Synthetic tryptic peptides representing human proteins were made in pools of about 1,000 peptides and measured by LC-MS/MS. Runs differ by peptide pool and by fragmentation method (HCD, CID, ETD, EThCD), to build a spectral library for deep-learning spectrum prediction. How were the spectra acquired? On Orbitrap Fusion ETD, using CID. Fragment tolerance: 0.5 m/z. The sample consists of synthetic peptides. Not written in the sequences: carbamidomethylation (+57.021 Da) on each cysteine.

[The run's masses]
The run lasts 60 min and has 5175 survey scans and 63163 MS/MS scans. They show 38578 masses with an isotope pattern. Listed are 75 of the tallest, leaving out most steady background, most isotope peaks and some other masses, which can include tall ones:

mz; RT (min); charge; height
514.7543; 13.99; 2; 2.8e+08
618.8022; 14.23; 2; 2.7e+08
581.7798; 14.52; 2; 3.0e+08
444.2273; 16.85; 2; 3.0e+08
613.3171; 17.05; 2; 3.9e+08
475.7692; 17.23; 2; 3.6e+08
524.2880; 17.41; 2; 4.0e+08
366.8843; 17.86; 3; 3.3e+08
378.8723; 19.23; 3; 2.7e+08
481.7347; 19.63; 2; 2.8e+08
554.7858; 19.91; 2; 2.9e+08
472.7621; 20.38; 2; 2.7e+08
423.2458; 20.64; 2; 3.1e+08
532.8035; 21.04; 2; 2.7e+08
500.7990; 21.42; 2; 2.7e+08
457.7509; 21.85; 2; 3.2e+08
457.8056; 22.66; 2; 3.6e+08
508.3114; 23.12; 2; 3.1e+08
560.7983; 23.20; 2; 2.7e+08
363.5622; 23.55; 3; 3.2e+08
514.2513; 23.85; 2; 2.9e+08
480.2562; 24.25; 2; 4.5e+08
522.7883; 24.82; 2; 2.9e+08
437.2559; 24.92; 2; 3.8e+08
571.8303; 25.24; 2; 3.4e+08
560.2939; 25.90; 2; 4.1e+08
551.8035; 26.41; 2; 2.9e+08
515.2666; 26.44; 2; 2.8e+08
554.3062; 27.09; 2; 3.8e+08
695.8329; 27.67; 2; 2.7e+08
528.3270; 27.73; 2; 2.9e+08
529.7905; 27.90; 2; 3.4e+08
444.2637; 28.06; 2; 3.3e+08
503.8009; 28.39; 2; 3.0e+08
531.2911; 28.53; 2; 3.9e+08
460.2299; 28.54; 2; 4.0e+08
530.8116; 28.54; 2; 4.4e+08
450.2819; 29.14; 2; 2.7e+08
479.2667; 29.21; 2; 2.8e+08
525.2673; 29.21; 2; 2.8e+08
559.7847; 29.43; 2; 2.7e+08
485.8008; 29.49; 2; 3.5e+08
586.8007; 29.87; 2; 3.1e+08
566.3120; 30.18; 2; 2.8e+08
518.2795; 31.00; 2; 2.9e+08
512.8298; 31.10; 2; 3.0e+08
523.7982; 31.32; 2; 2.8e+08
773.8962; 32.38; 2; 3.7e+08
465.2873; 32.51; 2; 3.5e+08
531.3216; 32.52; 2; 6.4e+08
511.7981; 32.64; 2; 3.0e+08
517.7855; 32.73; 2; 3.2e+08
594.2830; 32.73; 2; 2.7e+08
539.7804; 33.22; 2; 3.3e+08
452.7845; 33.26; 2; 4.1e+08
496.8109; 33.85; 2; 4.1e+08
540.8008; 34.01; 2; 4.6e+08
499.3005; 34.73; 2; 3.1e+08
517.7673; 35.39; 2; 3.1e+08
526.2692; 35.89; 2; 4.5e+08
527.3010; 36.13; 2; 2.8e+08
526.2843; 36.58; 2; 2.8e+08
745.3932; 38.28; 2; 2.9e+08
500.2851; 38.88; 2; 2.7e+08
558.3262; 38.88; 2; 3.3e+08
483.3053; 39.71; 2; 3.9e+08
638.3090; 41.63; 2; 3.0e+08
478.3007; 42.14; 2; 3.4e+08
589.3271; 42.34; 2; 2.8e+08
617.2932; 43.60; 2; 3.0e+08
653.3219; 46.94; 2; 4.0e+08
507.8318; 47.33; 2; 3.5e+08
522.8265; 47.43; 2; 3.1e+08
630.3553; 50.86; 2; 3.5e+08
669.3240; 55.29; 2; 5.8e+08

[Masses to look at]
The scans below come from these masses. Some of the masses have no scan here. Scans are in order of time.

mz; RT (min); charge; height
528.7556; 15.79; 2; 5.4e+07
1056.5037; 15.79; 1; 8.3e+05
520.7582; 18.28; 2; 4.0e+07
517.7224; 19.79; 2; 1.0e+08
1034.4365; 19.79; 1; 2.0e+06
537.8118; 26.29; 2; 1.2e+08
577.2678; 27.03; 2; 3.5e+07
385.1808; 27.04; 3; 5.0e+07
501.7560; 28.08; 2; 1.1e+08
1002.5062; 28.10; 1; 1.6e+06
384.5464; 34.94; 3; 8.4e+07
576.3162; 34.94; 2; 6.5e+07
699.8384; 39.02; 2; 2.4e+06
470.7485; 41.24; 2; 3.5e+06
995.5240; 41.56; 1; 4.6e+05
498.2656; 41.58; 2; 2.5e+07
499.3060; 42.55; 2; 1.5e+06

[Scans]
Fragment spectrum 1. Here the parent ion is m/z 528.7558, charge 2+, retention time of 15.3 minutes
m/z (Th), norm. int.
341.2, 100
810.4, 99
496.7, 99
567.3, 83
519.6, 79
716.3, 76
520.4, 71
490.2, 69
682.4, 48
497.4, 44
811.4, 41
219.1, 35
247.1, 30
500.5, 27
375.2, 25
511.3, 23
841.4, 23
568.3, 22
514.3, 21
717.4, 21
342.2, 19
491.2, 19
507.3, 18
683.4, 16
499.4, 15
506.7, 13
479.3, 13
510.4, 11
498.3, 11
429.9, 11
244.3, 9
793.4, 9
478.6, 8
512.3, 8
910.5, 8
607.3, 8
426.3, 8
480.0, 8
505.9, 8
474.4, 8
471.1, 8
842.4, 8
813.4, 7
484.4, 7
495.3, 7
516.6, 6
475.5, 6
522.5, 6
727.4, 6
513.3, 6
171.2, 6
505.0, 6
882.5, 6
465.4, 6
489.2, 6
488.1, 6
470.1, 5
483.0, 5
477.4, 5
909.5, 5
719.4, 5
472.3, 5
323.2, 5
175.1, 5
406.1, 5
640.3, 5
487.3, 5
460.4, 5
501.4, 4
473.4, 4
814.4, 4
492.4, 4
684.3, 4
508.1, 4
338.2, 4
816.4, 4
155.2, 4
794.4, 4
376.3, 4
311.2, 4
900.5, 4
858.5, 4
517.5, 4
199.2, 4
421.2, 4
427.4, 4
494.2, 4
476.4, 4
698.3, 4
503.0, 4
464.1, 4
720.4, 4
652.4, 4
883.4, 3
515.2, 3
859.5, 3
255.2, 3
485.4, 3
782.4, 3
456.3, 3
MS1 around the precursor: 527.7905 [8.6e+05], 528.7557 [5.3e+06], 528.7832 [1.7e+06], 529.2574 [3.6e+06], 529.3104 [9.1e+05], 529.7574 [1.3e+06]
Suggested sequence: M[+15.9949]VQDPEPPK
Match probability: 99%
Peak annotations: a_2 at 219.1 | y_2 at 244.3 | b_2 at 247.1 | y_3-H2O at 323.2 | y_3 at 341.2 | b_3 at 375.2 | b_3 M+1 at 376.3 | b_4 at 490.2 | b_4 M+1 at 491.2 | prec-H2O(2+) at 519.6 | y_5 at 567.3 | y_5 M+1 at 568.3 | y_6 at 682.4 | y_6 M+1 at 683.4 | b_6-H2O at 698.3 | b_6 at 716.3 | b_6 M+1 at 717.4 | y_7-NH3 at 793.4 | y_7-NH3 M+1 at 794.4 | y_7 at 810.4 | y_7 M+1 at 811.4 | b_7 at 813.4 | b_7 M+1 at 814.4 | y_8 at 909.5 | b_8 at 910.5

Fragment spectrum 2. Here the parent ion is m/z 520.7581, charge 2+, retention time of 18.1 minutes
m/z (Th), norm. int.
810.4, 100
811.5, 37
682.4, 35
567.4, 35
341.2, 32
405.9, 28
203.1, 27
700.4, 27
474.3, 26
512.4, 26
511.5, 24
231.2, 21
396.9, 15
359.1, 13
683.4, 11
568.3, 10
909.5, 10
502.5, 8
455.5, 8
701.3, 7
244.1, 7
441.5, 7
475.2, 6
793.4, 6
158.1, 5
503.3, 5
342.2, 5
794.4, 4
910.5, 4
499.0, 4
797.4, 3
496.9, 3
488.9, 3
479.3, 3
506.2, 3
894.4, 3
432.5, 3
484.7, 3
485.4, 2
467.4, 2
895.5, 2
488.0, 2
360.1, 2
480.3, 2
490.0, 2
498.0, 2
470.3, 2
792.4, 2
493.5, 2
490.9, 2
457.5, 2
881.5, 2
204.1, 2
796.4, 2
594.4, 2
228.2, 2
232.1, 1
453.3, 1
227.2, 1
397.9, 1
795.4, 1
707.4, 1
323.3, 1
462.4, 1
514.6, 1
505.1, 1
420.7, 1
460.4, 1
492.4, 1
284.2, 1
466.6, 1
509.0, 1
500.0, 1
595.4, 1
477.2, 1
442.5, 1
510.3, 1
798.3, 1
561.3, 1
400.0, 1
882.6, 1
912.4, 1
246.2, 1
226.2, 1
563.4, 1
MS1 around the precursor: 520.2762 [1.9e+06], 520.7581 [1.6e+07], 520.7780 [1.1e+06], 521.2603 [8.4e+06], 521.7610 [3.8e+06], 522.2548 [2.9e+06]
Compared with scan 1, the neutral mass is about 16.00 Da lighter. The peaks in common include that scan's y_2, y_3, y_5, y_6, y_7 and y_8. Shifted by that mass: that scan's b_2 to 231.2, b_3 to 359.1, b_4 to 474.3, b_6 to 700.4, b_7 to 797.4.
Suggested sequence: MVQDPEPPK
Match probability: 99%
Peak annotations: a_2 at 203.1 | b_2 at 231.2 | y_2 at 244.1 | y_3 at 341.2 | b_3 at 359.1 | b_3 M+1 at 360.1 | y_7-H2O(2+) at 396.9 | y_7(2+) at 405.9 | y_4 at 470.3 | b_4 at 474.3 | b_4 M+1 at 475.2 | y_5 at 567.4 | y_5 M+1 at 568.3 | y_6 at 682.4 | y_6 M+1 at 683.4 | b_6 at 700.4 | b_6 M+1 at 701.3 | y_7-H2O at 792.4 | y_7-NH3 at 793.4 | b_7 at 797.4 | b_7 M+1 at 798.3 | y_7 at 810.4 | y_7 M+1 at 811.5 | b_8 at 894.4 | y_8 at 909.5 | y_8 M+1 at 910.5

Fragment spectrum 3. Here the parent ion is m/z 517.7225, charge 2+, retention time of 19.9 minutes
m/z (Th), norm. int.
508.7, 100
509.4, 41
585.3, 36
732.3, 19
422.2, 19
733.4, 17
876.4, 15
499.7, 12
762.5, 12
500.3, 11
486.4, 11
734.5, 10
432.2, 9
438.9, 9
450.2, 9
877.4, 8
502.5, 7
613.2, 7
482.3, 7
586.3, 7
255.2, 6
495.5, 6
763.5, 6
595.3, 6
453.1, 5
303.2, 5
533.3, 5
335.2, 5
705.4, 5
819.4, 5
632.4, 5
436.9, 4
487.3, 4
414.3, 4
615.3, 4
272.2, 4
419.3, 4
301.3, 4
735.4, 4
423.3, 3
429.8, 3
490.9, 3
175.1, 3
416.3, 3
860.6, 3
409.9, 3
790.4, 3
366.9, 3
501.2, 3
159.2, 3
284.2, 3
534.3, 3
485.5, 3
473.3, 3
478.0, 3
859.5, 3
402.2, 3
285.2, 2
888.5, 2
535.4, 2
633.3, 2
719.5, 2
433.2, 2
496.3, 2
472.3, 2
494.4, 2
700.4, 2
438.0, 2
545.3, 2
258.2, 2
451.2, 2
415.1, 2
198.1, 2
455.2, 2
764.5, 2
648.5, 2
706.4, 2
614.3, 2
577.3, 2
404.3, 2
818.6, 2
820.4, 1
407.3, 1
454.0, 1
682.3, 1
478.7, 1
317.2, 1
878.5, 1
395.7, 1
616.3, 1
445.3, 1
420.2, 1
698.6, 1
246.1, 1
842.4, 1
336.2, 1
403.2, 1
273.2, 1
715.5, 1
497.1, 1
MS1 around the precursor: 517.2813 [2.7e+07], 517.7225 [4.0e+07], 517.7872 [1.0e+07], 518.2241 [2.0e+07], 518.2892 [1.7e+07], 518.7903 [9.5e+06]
Suggested sequence: ASGSFYSCR
Match probability: 99%
Peak annotations: b_2 at 159.2 | y_1 at 175.1 | b_4 at 303.2 | y_2 at 335.2 | y_3 at 422.2 | y_3 M+1 at 423.3 | b_5-H2O at 432.2 | b_5-H2O M+1 at 433.2 | y_7(2+) at 438.9 | b_5 at 450.2 | b_5 M+1 at 451.2 | prec-H2O(2+) at 508.7 | y_4 at 585.3 | y_4 M+1 at 586.3 | b_6-H2O at 595.3 | b_6 at 613.2 | b_6 M+1 at 614.3 | y_5 at 732.3 | y_6 at 819.4 | y_6 M+1 at 820.4 | y_7 at 876.4 | y_7 M+1 at 877.4

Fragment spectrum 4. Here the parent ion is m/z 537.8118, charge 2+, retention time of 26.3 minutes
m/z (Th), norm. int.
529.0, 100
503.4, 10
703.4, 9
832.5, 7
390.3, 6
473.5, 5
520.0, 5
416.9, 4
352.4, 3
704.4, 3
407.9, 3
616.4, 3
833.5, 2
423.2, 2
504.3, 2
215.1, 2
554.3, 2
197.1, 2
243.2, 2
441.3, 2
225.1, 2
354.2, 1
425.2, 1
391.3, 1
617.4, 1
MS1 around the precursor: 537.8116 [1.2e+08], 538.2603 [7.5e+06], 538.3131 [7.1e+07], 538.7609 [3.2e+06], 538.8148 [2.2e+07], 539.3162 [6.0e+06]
Suggested sequence: ELESIISKR
Match probability: 99%
Peak annotations: a_2 at 215.1 | b_2-H2O at 225.1 | b_2 at 243.2 | y_6(2+) at 352.4 | b_3-H2O at 354.2 | y_3 at 390.3 | y_3 M+1 at 391.3 | y_7-H2O(2+) at 407.9 | y_7(2+) at 416.9 | y_8(2+) at 473.5 | y_4 at 503.4 | y_4 M+1 at 504.3 | prec-H2O(2+) at 529.0 | b_5-H2O at 554.3 | y_5 at 616.4 | y_5 M+1 at 617.4 | y_6 at 703.4 | y_6 M+1 at 704.4 | y_7 at 832.5 | y_7 M+1 at 833.5

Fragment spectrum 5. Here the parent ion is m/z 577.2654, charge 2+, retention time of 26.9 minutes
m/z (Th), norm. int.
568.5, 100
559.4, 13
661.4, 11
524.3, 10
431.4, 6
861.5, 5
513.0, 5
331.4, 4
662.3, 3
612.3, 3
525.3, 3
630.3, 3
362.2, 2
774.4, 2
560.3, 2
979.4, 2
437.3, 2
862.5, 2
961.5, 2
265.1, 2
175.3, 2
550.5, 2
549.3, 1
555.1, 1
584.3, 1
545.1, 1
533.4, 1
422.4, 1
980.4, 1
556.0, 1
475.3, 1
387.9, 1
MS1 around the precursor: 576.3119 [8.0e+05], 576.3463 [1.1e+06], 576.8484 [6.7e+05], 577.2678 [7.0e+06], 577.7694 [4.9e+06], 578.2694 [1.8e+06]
Suggested sequence: EYSLHSFDR
Match probability: 99%
Peak annotations: a_2 at 265.1 | y_5(2+) at 331.4 | b_3-H2O at 362.2 | y_7(2+) at 431.4 | y_3 at 437.3 | y_8(2+) at 513.0 | y_4 at 524.3 | y_4 M+1 at 525.3 | prec-H2O(2+) at 568.5 | b_5-H2O at 612.3 | b_5 at 630.3 | y_5 at 661.4 | y_5 M+1 at 662.3 | y_6 at 774.4 | y_7 at 861.5 | y_7 M+1 at 862.5 | b_8-H2O at 961.5 | b_8 at 979.4 | b_8 M+1 at 980.4

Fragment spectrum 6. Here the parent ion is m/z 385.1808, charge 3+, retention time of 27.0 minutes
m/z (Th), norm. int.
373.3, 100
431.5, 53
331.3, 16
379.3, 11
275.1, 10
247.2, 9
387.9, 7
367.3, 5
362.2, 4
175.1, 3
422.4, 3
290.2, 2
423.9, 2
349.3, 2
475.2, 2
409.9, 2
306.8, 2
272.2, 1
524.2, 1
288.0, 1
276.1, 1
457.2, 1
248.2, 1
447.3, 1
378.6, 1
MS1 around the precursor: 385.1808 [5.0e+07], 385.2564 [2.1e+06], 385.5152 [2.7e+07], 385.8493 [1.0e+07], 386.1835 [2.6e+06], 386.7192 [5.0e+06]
Suggested sequence: EYSLHSFDR
Match probability: 99%
Peak annotations: y_1 at 175.1 | b_4(2+) at 247.2 | b_2-H2O at 275.1 | y_2 at 290.2 | y_5(2+) at 331.3 | b_3-H2O at 362.2 | y_6(2+) at 387.9 | b_7-H2O(2+) at 423.9 | y_7(2+) at 431.5 | b_4-H2O at 475.2

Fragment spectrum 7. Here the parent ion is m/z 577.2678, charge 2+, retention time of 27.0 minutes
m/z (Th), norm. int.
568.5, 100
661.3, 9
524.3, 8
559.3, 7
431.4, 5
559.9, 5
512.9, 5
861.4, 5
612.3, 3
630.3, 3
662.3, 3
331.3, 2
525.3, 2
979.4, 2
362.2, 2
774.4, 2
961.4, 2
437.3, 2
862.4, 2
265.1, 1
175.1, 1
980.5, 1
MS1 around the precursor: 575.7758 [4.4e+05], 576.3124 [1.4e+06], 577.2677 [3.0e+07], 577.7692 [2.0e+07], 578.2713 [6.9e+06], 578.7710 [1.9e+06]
Same neutral mass as scan 6, at another charge and at about the same time. The peaks in common include scan 6's y_1, y_5(2+) and y_7(2+).
Suggested sequence: EYSLHSFDR
Match probability: 99%
Peak annotations: y_1 at 175.1 | a_2 at 265.1 | y_5(2+) at 331.3 | b_3-H2O at 362.2 | y_7(2+) at 431.4 | y_3 at 437.3 | y_8(2+) at 512.9 | y_4 at 524.3 | y_4 M+1 at 525.3 | prec-H2O(2+) at 568.5 | b_5-H2O at 612.3 | b_5 at 630.3 | y_5 at 661.3 | y_5 M+1 at 662.3 | y_6 at 774.4 | y_7 at 861.4 | y_7 M+1 at 862.4 | b_8-H2O at 961.4 | b_8 at 979.4 | b_8 M+1 at 980.5

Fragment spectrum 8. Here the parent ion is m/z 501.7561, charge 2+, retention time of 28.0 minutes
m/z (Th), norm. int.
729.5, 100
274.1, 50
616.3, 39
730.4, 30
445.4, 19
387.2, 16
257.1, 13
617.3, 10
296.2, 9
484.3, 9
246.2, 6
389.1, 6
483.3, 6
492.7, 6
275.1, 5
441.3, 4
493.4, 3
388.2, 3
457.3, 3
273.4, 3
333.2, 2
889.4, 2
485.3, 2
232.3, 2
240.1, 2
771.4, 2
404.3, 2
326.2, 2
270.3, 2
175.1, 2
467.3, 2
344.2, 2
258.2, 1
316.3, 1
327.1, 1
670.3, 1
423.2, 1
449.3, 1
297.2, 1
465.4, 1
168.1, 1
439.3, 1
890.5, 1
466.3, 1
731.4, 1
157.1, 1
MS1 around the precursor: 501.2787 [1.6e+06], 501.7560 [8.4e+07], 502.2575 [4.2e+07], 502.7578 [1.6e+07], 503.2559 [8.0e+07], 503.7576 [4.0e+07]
Suggested sequence: LCLDPATGR
Match probability: 99%
Peak annotations: y_2 at 232.3 | a_2 at 246.2 | b_2-NH3 at 257.1 | b_2 at 274.1 | y_3 at 333.2 | b_3 at 387.2 | b_3 M+1 at 388.2 | y_8(2+) at 445.4 | y_5-H2O at 483.3 | b_4-H2O or y_5-NH3 at 484.3 | prec-H2O(2+) at 492.7 | y_6 at 616.3 | y_6 M+1 at 617.3 | y_7 at 729.5 | y_7 M+1 at 730.4 | y_8 at 889.4 | y_8 M+1 at 890.5

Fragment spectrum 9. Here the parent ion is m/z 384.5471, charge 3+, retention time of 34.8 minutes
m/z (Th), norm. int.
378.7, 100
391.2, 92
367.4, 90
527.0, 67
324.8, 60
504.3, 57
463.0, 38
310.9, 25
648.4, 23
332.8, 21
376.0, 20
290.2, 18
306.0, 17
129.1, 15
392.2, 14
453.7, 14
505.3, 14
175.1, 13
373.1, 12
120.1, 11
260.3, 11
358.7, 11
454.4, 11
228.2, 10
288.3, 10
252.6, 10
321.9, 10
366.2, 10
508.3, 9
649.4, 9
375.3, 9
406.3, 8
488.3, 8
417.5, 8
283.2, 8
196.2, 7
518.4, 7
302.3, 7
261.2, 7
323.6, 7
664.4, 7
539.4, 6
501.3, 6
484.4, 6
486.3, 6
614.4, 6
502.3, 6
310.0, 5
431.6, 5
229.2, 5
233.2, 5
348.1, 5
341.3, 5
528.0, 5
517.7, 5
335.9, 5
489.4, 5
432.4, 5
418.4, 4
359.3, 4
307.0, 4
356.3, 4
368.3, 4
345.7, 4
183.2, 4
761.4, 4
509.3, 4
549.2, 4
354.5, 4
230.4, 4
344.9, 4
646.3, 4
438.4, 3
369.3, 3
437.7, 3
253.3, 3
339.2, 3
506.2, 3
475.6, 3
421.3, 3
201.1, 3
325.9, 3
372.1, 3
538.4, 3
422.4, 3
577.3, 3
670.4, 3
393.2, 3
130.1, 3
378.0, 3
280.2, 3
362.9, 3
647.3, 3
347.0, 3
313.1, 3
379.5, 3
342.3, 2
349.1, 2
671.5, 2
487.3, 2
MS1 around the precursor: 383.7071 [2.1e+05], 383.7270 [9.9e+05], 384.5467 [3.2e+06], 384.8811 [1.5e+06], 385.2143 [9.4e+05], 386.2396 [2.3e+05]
Suggested sequence: VKLFCLTDR
Match probability: 99%
Peak annotations: immonium F at 120.1 | y_1 at 175.1 | b_2 at 228.2 | y_4(2+) at 252.6 | y_2 at 290.2 | b_5(2+) at 324.8 | y_5(2+) at 332.8 | b_3 at 341.3 | prec-H2O(3+) at 378.7 | y_3 at 391.2 | y_3 M+1 at 392.2 | y_6(2+) at 406.3 | y_7-H2O(2+) at 453.7 | y_7(2+) at 463.0 | b_4 at 488.3 | y_4 at 504.3 | y_4 M+1 at 505.3 | y_8(2+) at 527.0 | b_5 at 648.4 | b_5 M+1 at 649.4 | y_5 at 664.4 | b_6 at 761.4

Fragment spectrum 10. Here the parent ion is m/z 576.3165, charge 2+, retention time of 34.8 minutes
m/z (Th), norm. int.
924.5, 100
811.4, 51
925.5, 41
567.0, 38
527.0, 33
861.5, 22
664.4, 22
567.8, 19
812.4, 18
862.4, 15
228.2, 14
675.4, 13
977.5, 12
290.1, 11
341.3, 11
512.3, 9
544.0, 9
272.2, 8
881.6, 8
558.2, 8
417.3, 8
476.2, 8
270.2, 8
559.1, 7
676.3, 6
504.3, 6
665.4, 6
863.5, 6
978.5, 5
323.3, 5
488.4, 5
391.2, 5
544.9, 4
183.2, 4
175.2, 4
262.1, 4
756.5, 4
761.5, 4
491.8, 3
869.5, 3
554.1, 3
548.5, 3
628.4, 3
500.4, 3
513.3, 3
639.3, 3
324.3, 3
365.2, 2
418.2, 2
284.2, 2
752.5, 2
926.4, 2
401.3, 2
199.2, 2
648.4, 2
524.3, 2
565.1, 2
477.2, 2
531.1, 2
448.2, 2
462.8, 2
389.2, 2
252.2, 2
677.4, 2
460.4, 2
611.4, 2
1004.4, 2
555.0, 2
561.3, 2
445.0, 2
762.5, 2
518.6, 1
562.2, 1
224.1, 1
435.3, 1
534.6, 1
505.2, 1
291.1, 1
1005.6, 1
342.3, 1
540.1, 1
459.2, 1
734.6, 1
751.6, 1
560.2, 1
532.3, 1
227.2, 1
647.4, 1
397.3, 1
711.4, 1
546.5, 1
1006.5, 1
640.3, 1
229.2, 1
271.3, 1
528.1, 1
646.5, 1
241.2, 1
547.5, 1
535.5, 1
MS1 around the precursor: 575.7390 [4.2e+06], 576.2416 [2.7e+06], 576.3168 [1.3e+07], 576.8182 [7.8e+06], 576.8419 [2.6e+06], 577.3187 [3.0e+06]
Same neutral mass as scan 9, in a different charge state and at about the same time. Shared peaks include that scan's b_5, b_6, y_1, y_2, y_3, y_4, y_5 and y_8(2+).
Suggested sequence: VKLFCLTDR
Match probability: 99%
Peak annotations: y_1 at 175.2 | b_2 at 228.2 | y_2-H2O at 272.2 | y_2 at 290.1 | b_3-H2O at 323.3 | b_3 at 341.3 | y_3 at 391.2 | b_4 at 488.4 | y_4 at 504.3 | y_4 M+1 at 505.2 | y_8(2+) at 527.0 | prec-H2O(2+) at 567.0 | b_5 at 648.4 | y_5 at 664.4 | y_5 M+1 at 665.4 | b_6 at 761.5 | b_6 M+1 at 762.5 | y_6 at 811.4 | y_6 M+1 at 812.4 | y_7 at 924.5 | y_7 M+1 at 925.5 | b_8 at 977.5 | b_8 M+1 at 978.5

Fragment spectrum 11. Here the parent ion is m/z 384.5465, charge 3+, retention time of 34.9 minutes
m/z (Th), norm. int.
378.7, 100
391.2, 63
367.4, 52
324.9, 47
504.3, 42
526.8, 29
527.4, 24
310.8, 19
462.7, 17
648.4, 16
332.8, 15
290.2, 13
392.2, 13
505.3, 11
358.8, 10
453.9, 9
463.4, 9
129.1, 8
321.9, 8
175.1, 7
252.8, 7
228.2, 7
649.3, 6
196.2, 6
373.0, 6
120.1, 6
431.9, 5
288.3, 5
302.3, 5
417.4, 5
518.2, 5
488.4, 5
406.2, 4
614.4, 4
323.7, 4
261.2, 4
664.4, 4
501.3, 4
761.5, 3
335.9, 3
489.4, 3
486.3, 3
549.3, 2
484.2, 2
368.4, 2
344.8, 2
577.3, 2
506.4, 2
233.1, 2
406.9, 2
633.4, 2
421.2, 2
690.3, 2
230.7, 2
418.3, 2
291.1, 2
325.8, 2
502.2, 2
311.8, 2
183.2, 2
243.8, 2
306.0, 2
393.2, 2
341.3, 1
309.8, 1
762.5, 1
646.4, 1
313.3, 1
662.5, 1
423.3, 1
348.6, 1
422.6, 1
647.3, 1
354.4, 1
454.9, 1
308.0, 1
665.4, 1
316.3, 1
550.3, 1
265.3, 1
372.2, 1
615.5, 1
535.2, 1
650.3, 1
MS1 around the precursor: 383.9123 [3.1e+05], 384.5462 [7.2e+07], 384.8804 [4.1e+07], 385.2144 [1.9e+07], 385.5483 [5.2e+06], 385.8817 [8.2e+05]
Same neutral mass as scan 10, in a different charge state and at about the same time. Shared peaks include scan 10's b_5, b_6, y_1, y_2, y_3, y_4, y_5 and y_8(2+).
Suggested sequence: VKLFCLTDR
Match probability: 99%
Peak annotations: immonium F at 120.1 | y_1 at 175.1 | b_2 at 228.2 | y_4(2+) at 252.8 | y_2 at 290.2 | b_5(2+) at 324.9 | y_5(2+) at 332.8 | prec-H2O(3+) at 378.7 | y_3 at 391.2 | y_3 M+1 at 392.2 | y_6(2+) at 406.2 | b_7(2+) at 431.9 | y_7-H2O(2+) at 453.9 | y_7(2+) at 462.7 | y_4-H2O at 486.3 | b_4 at 488.4 | y_4 at 504.3 | y_4 M+1 at 505.3 | y_8(2+) at 526.8 | b_5 at 648.4 | b_5 M+1 at 649.3 | y_5 at 664.4 | y_5 M+1 at 665.4 | b_6 at 761.5 | b_6 M+1 at 762.5

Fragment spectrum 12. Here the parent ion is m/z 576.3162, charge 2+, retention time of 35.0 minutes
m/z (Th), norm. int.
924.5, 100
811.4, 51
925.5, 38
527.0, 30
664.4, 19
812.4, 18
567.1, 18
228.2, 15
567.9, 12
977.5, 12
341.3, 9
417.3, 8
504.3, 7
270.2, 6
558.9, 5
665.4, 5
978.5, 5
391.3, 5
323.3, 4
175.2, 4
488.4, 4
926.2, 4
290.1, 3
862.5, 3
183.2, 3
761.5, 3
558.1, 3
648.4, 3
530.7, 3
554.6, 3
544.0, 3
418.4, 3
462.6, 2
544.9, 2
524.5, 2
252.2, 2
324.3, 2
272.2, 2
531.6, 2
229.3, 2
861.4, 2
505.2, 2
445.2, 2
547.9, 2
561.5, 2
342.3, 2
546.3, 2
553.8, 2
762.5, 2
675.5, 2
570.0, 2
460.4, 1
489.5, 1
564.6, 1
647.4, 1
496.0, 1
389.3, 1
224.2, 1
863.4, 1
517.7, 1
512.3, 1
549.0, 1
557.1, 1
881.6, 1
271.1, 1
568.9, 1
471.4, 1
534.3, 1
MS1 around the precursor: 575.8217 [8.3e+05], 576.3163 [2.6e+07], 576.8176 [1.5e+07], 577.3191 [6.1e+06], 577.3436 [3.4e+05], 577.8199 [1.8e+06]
Same neutral mass as scan 11, in a different charge state and at about the same time. The peaks in common include scan 11's b_5, b_6, y_1, y_2, y_3, y_4, y_5 and y_8(2+).
Suggested sequence: VKLFCLTDR
Match probability: 99%
Peak annotations: y_1 at 175.2 | b_2 at 228.2 | y_2 at 290.1 | b_3-H2O at 323.3 | b_3 at 341.3 | y_3 at 391.3 | b_4 at 488.4 | b_4 M+1 at 489.5 | y_4 at 504.3 | y_4 M+1 at 505.2 | y_8(2+) at 527.0 | prec-H2O(2+) at 567.1 | b_5 at 648.4 | y_5 at 664.4 | y_5 M+1 at 665.4 | b_6 at 761.5 | b_6 M+1 at 762.5 | y_6 at 811.4 | y_6 M+1 at 812.4 | b_7 at 862.5 | b_7 M+1 at 863.4 | y_7 at 924.5 | y_7 M+1 at 925.5 | b_8 at 977.5 | b_8 M+1 at 978.5

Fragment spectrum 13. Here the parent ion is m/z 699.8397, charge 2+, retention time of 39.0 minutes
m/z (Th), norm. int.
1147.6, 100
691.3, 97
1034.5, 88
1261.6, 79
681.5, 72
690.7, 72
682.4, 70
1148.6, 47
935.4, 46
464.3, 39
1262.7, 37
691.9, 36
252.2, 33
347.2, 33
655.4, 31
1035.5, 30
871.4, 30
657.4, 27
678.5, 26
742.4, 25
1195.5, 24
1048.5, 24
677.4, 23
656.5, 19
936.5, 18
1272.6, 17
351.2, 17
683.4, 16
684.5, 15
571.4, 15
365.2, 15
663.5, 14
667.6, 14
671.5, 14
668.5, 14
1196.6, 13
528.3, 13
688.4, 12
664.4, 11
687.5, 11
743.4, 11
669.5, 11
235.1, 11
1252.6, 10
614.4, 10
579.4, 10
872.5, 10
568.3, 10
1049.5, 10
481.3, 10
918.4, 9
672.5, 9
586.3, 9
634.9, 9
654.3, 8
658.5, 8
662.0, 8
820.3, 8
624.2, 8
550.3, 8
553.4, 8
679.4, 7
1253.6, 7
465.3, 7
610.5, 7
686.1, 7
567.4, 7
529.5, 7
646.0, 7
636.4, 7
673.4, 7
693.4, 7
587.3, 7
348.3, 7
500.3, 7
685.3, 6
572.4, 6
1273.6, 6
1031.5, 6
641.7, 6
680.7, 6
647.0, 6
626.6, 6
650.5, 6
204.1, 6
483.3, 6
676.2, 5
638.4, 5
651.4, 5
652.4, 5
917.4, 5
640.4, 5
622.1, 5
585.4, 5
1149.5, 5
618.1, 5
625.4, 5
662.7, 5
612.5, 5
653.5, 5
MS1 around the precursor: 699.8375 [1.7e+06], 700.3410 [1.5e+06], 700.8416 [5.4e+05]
Suggested sequence: HNLYEYDLFGK
Match probability: 99%
Peak annotations: y_2 at 204.1 | b_2-NH3 at 235.1 | b_2 at 252.2 | b_3-H2O at 347.2 | y_3 at 351.2 | b_3 at 365.2 | y_4 at 464.3 | y_4 M+1 at 465.3 | a_4 at 500.3 | b_4 at 528.3 | y_5 at 579.4 | b_5-NH3 at 640.4 | b_5 at 657.4 | b_5 M+1 at 658.5 | prec-H2O(2+) at 691.3 | y_6 at 742.4 | y_6 M+1 at 743.4 | b_6 at 820.3 | y_7 at 871.4 | y_7 M+1 at 872.5 | b_7-H2O at 917.4 | b_7-NH3 at 918.4 | b_7 at 935.4 | b_7 M+1 at 936.5 | b_8-NH3 at 1031.5 | y_8 at 1034.5 | y_8 M+1 at 1035.5 | b_8 at 1048.5 | b_8 M+1 at 1049.5 | y_9 at 1147.6 | y_9 M+1 at 1148.6 | b_9 at 1195.5 | b_9 M+1 at 1196.6 | b_10 at 1252.6 | b_10 M+1 at 1253.6 | y_10 at 1261.6 | y_10 M+1 at 1262.7

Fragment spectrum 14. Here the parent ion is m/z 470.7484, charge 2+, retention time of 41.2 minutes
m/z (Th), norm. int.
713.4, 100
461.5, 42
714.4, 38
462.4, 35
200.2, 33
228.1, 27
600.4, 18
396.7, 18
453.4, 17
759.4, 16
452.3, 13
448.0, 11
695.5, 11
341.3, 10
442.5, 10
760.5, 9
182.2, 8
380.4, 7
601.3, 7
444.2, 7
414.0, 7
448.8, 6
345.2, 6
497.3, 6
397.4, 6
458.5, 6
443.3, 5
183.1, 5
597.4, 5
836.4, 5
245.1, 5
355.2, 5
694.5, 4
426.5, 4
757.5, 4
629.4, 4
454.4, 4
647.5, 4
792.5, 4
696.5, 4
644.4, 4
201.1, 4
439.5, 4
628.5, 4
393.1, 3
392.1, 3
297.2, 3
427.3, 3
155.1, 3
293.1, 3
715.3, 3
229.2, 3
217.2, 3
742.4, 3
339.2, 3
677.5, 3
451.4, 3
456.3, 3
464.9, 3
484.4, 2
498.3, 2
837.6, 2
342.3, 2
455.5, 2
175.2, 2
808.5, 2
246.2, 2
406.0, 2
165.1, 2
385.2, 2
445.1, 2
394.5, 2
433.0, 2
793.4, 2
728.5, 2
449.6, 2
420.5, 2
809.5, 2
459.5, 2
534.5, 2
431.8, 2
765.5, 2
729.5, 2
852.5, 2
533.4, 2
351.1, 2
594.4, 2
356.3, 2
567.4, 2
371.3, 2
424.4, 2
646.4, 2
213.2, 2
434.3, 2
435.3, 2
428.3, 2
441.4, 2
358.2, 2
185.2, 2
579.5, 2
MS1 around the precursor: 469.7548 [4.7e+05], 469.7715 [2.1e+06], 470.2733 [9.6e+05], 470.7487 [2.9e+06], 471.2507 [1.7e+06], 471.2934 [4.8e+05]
Suggested sequence: NLLRFDY
Match probability: 99%
Peak annotations: y_1 at 182.2 | a_2 at 200.2 | b_2 at 228.1 | y_2 at 297.2 | b_3 at 341.3 | y_3 at 444.2 | y_3 M+1 at 445.1 | prec-H2O(2+) at 461.5 | b_4 at 497.3 | b_4 M+1 at 498.3 | y_4 at 600.4 | y_4 M+1 at 601.3 | b_5 at 644.4 | y_5-H2O at 695.5 | y_5-H2O M+1 at 696.5 | y_5 at 713.4 | y_5 M+1 at 714.4 | b_6-NH3 at 742.4 | b_6 at 759.4 | b_6 M+1 at 760.5 | y_6-H2O at 808.5

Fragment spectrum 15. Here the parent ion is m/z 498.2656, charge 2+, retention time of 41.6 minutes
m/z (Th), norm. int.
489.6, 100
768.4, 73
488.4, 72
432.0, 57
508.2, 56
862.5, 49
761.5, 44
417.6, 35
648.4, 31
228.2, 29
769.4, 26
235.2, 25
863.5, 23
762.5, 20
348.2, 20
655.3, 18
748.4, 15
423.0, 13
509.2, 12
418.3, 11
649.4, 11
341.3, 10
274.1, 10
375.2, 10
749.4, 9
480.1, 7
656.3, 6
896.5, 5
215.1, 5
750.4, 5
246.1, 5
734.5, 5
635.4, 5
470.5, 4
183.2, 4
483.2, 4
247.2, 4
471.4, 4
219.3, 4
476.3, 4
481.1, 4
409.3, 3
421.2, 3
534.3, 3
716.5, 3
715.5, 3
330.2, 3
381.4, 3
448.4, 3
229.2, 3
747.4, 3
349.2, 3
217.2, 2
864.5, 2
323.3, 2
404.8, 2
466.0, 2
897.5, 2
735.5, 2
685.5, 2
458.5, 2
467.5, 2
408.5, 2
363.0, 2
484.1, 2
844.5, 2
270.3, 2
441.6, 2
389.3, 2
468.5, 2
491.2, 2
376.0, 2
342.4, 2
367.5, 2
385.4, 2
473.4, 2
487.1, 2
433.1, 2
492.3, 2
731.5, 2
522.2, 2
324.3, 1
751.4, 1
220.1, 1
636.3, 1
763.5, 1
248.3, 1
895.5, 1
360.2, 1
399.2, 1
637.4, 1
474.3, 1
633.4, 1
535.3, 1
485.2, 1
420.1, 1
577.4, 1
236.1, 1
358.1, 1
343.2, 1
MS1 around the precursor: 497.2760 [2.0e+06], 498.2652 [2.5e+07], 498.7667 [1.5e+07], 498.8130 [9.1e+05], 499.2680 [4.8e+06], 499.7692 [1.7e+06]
Relative to scan 11, this peptide measures about 156.10 Da lighter. Recurring here: that scan's b_2, b_4, b_5, b_6 and b_7(2+). Shifted by that mass: that scan's y_3 to 235.2 (y_2 here), y_4 to 348.2 (y_3 here), y_5 to 508.2 (y_4 here).
Suggested sequence: VKLFCLTD
Match probability: 99%
Peak annotations: b_2 at 228.2 | y_2 at 235.2 | b_3-H2O at 323.3 | y_3-H2O at 330.2 | b_3 at 341.3 | y_3 at 348.2 | b_7(2+) at 432.0 | b_4 at 488.4 | prec-H2O(2+) at 489.6 | y_4 at 508.2 | y_4 M+1 at 509.2 | b_5 at 648.4 | b_5 M+1 at 649.4 | y_5 at 655.3 | y_5 M+1 at 656.3 | b_6 at 761.5 | b_6 M+1 at 762.5 | y_6 at 768.4 | y_6 M+1 at 769.4 | b_7 at 862.5 | b_7 M+1 at 863.5 | y_7 at 896.5 | y_7 M+1 at 897.5

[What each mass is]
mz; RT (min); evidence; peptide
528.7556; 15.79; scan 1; M[+15.9949]VQDPEPPK
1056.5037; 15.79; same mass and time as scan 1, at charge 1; M[+15.9949]VQDPEPPK
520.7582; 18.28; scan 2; MVQDPEPPK
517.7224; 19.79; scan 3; ASGSFYSCR
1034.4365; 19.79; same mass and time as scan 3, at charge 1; ASGSFYSCR
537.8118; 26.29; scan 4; ELESIISKR
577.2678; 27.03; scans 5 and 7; EYSLHSFDR
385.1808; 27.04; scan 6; EYSLHSFDR
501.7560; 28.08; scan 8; LCLDPATGR
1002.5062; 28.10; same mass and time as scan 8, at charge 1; LCLDPATGR
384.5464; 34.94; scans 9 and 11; VKLFCLTDR
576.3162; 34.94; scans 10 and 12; VKLFCLTDR
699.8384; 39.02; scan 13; HNLYEYDLFGK
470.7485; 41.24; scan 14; NLLRFDY
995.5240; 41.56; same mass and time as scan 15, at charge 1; VKLFCLTD
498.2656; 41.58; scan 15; VKLFCLTD
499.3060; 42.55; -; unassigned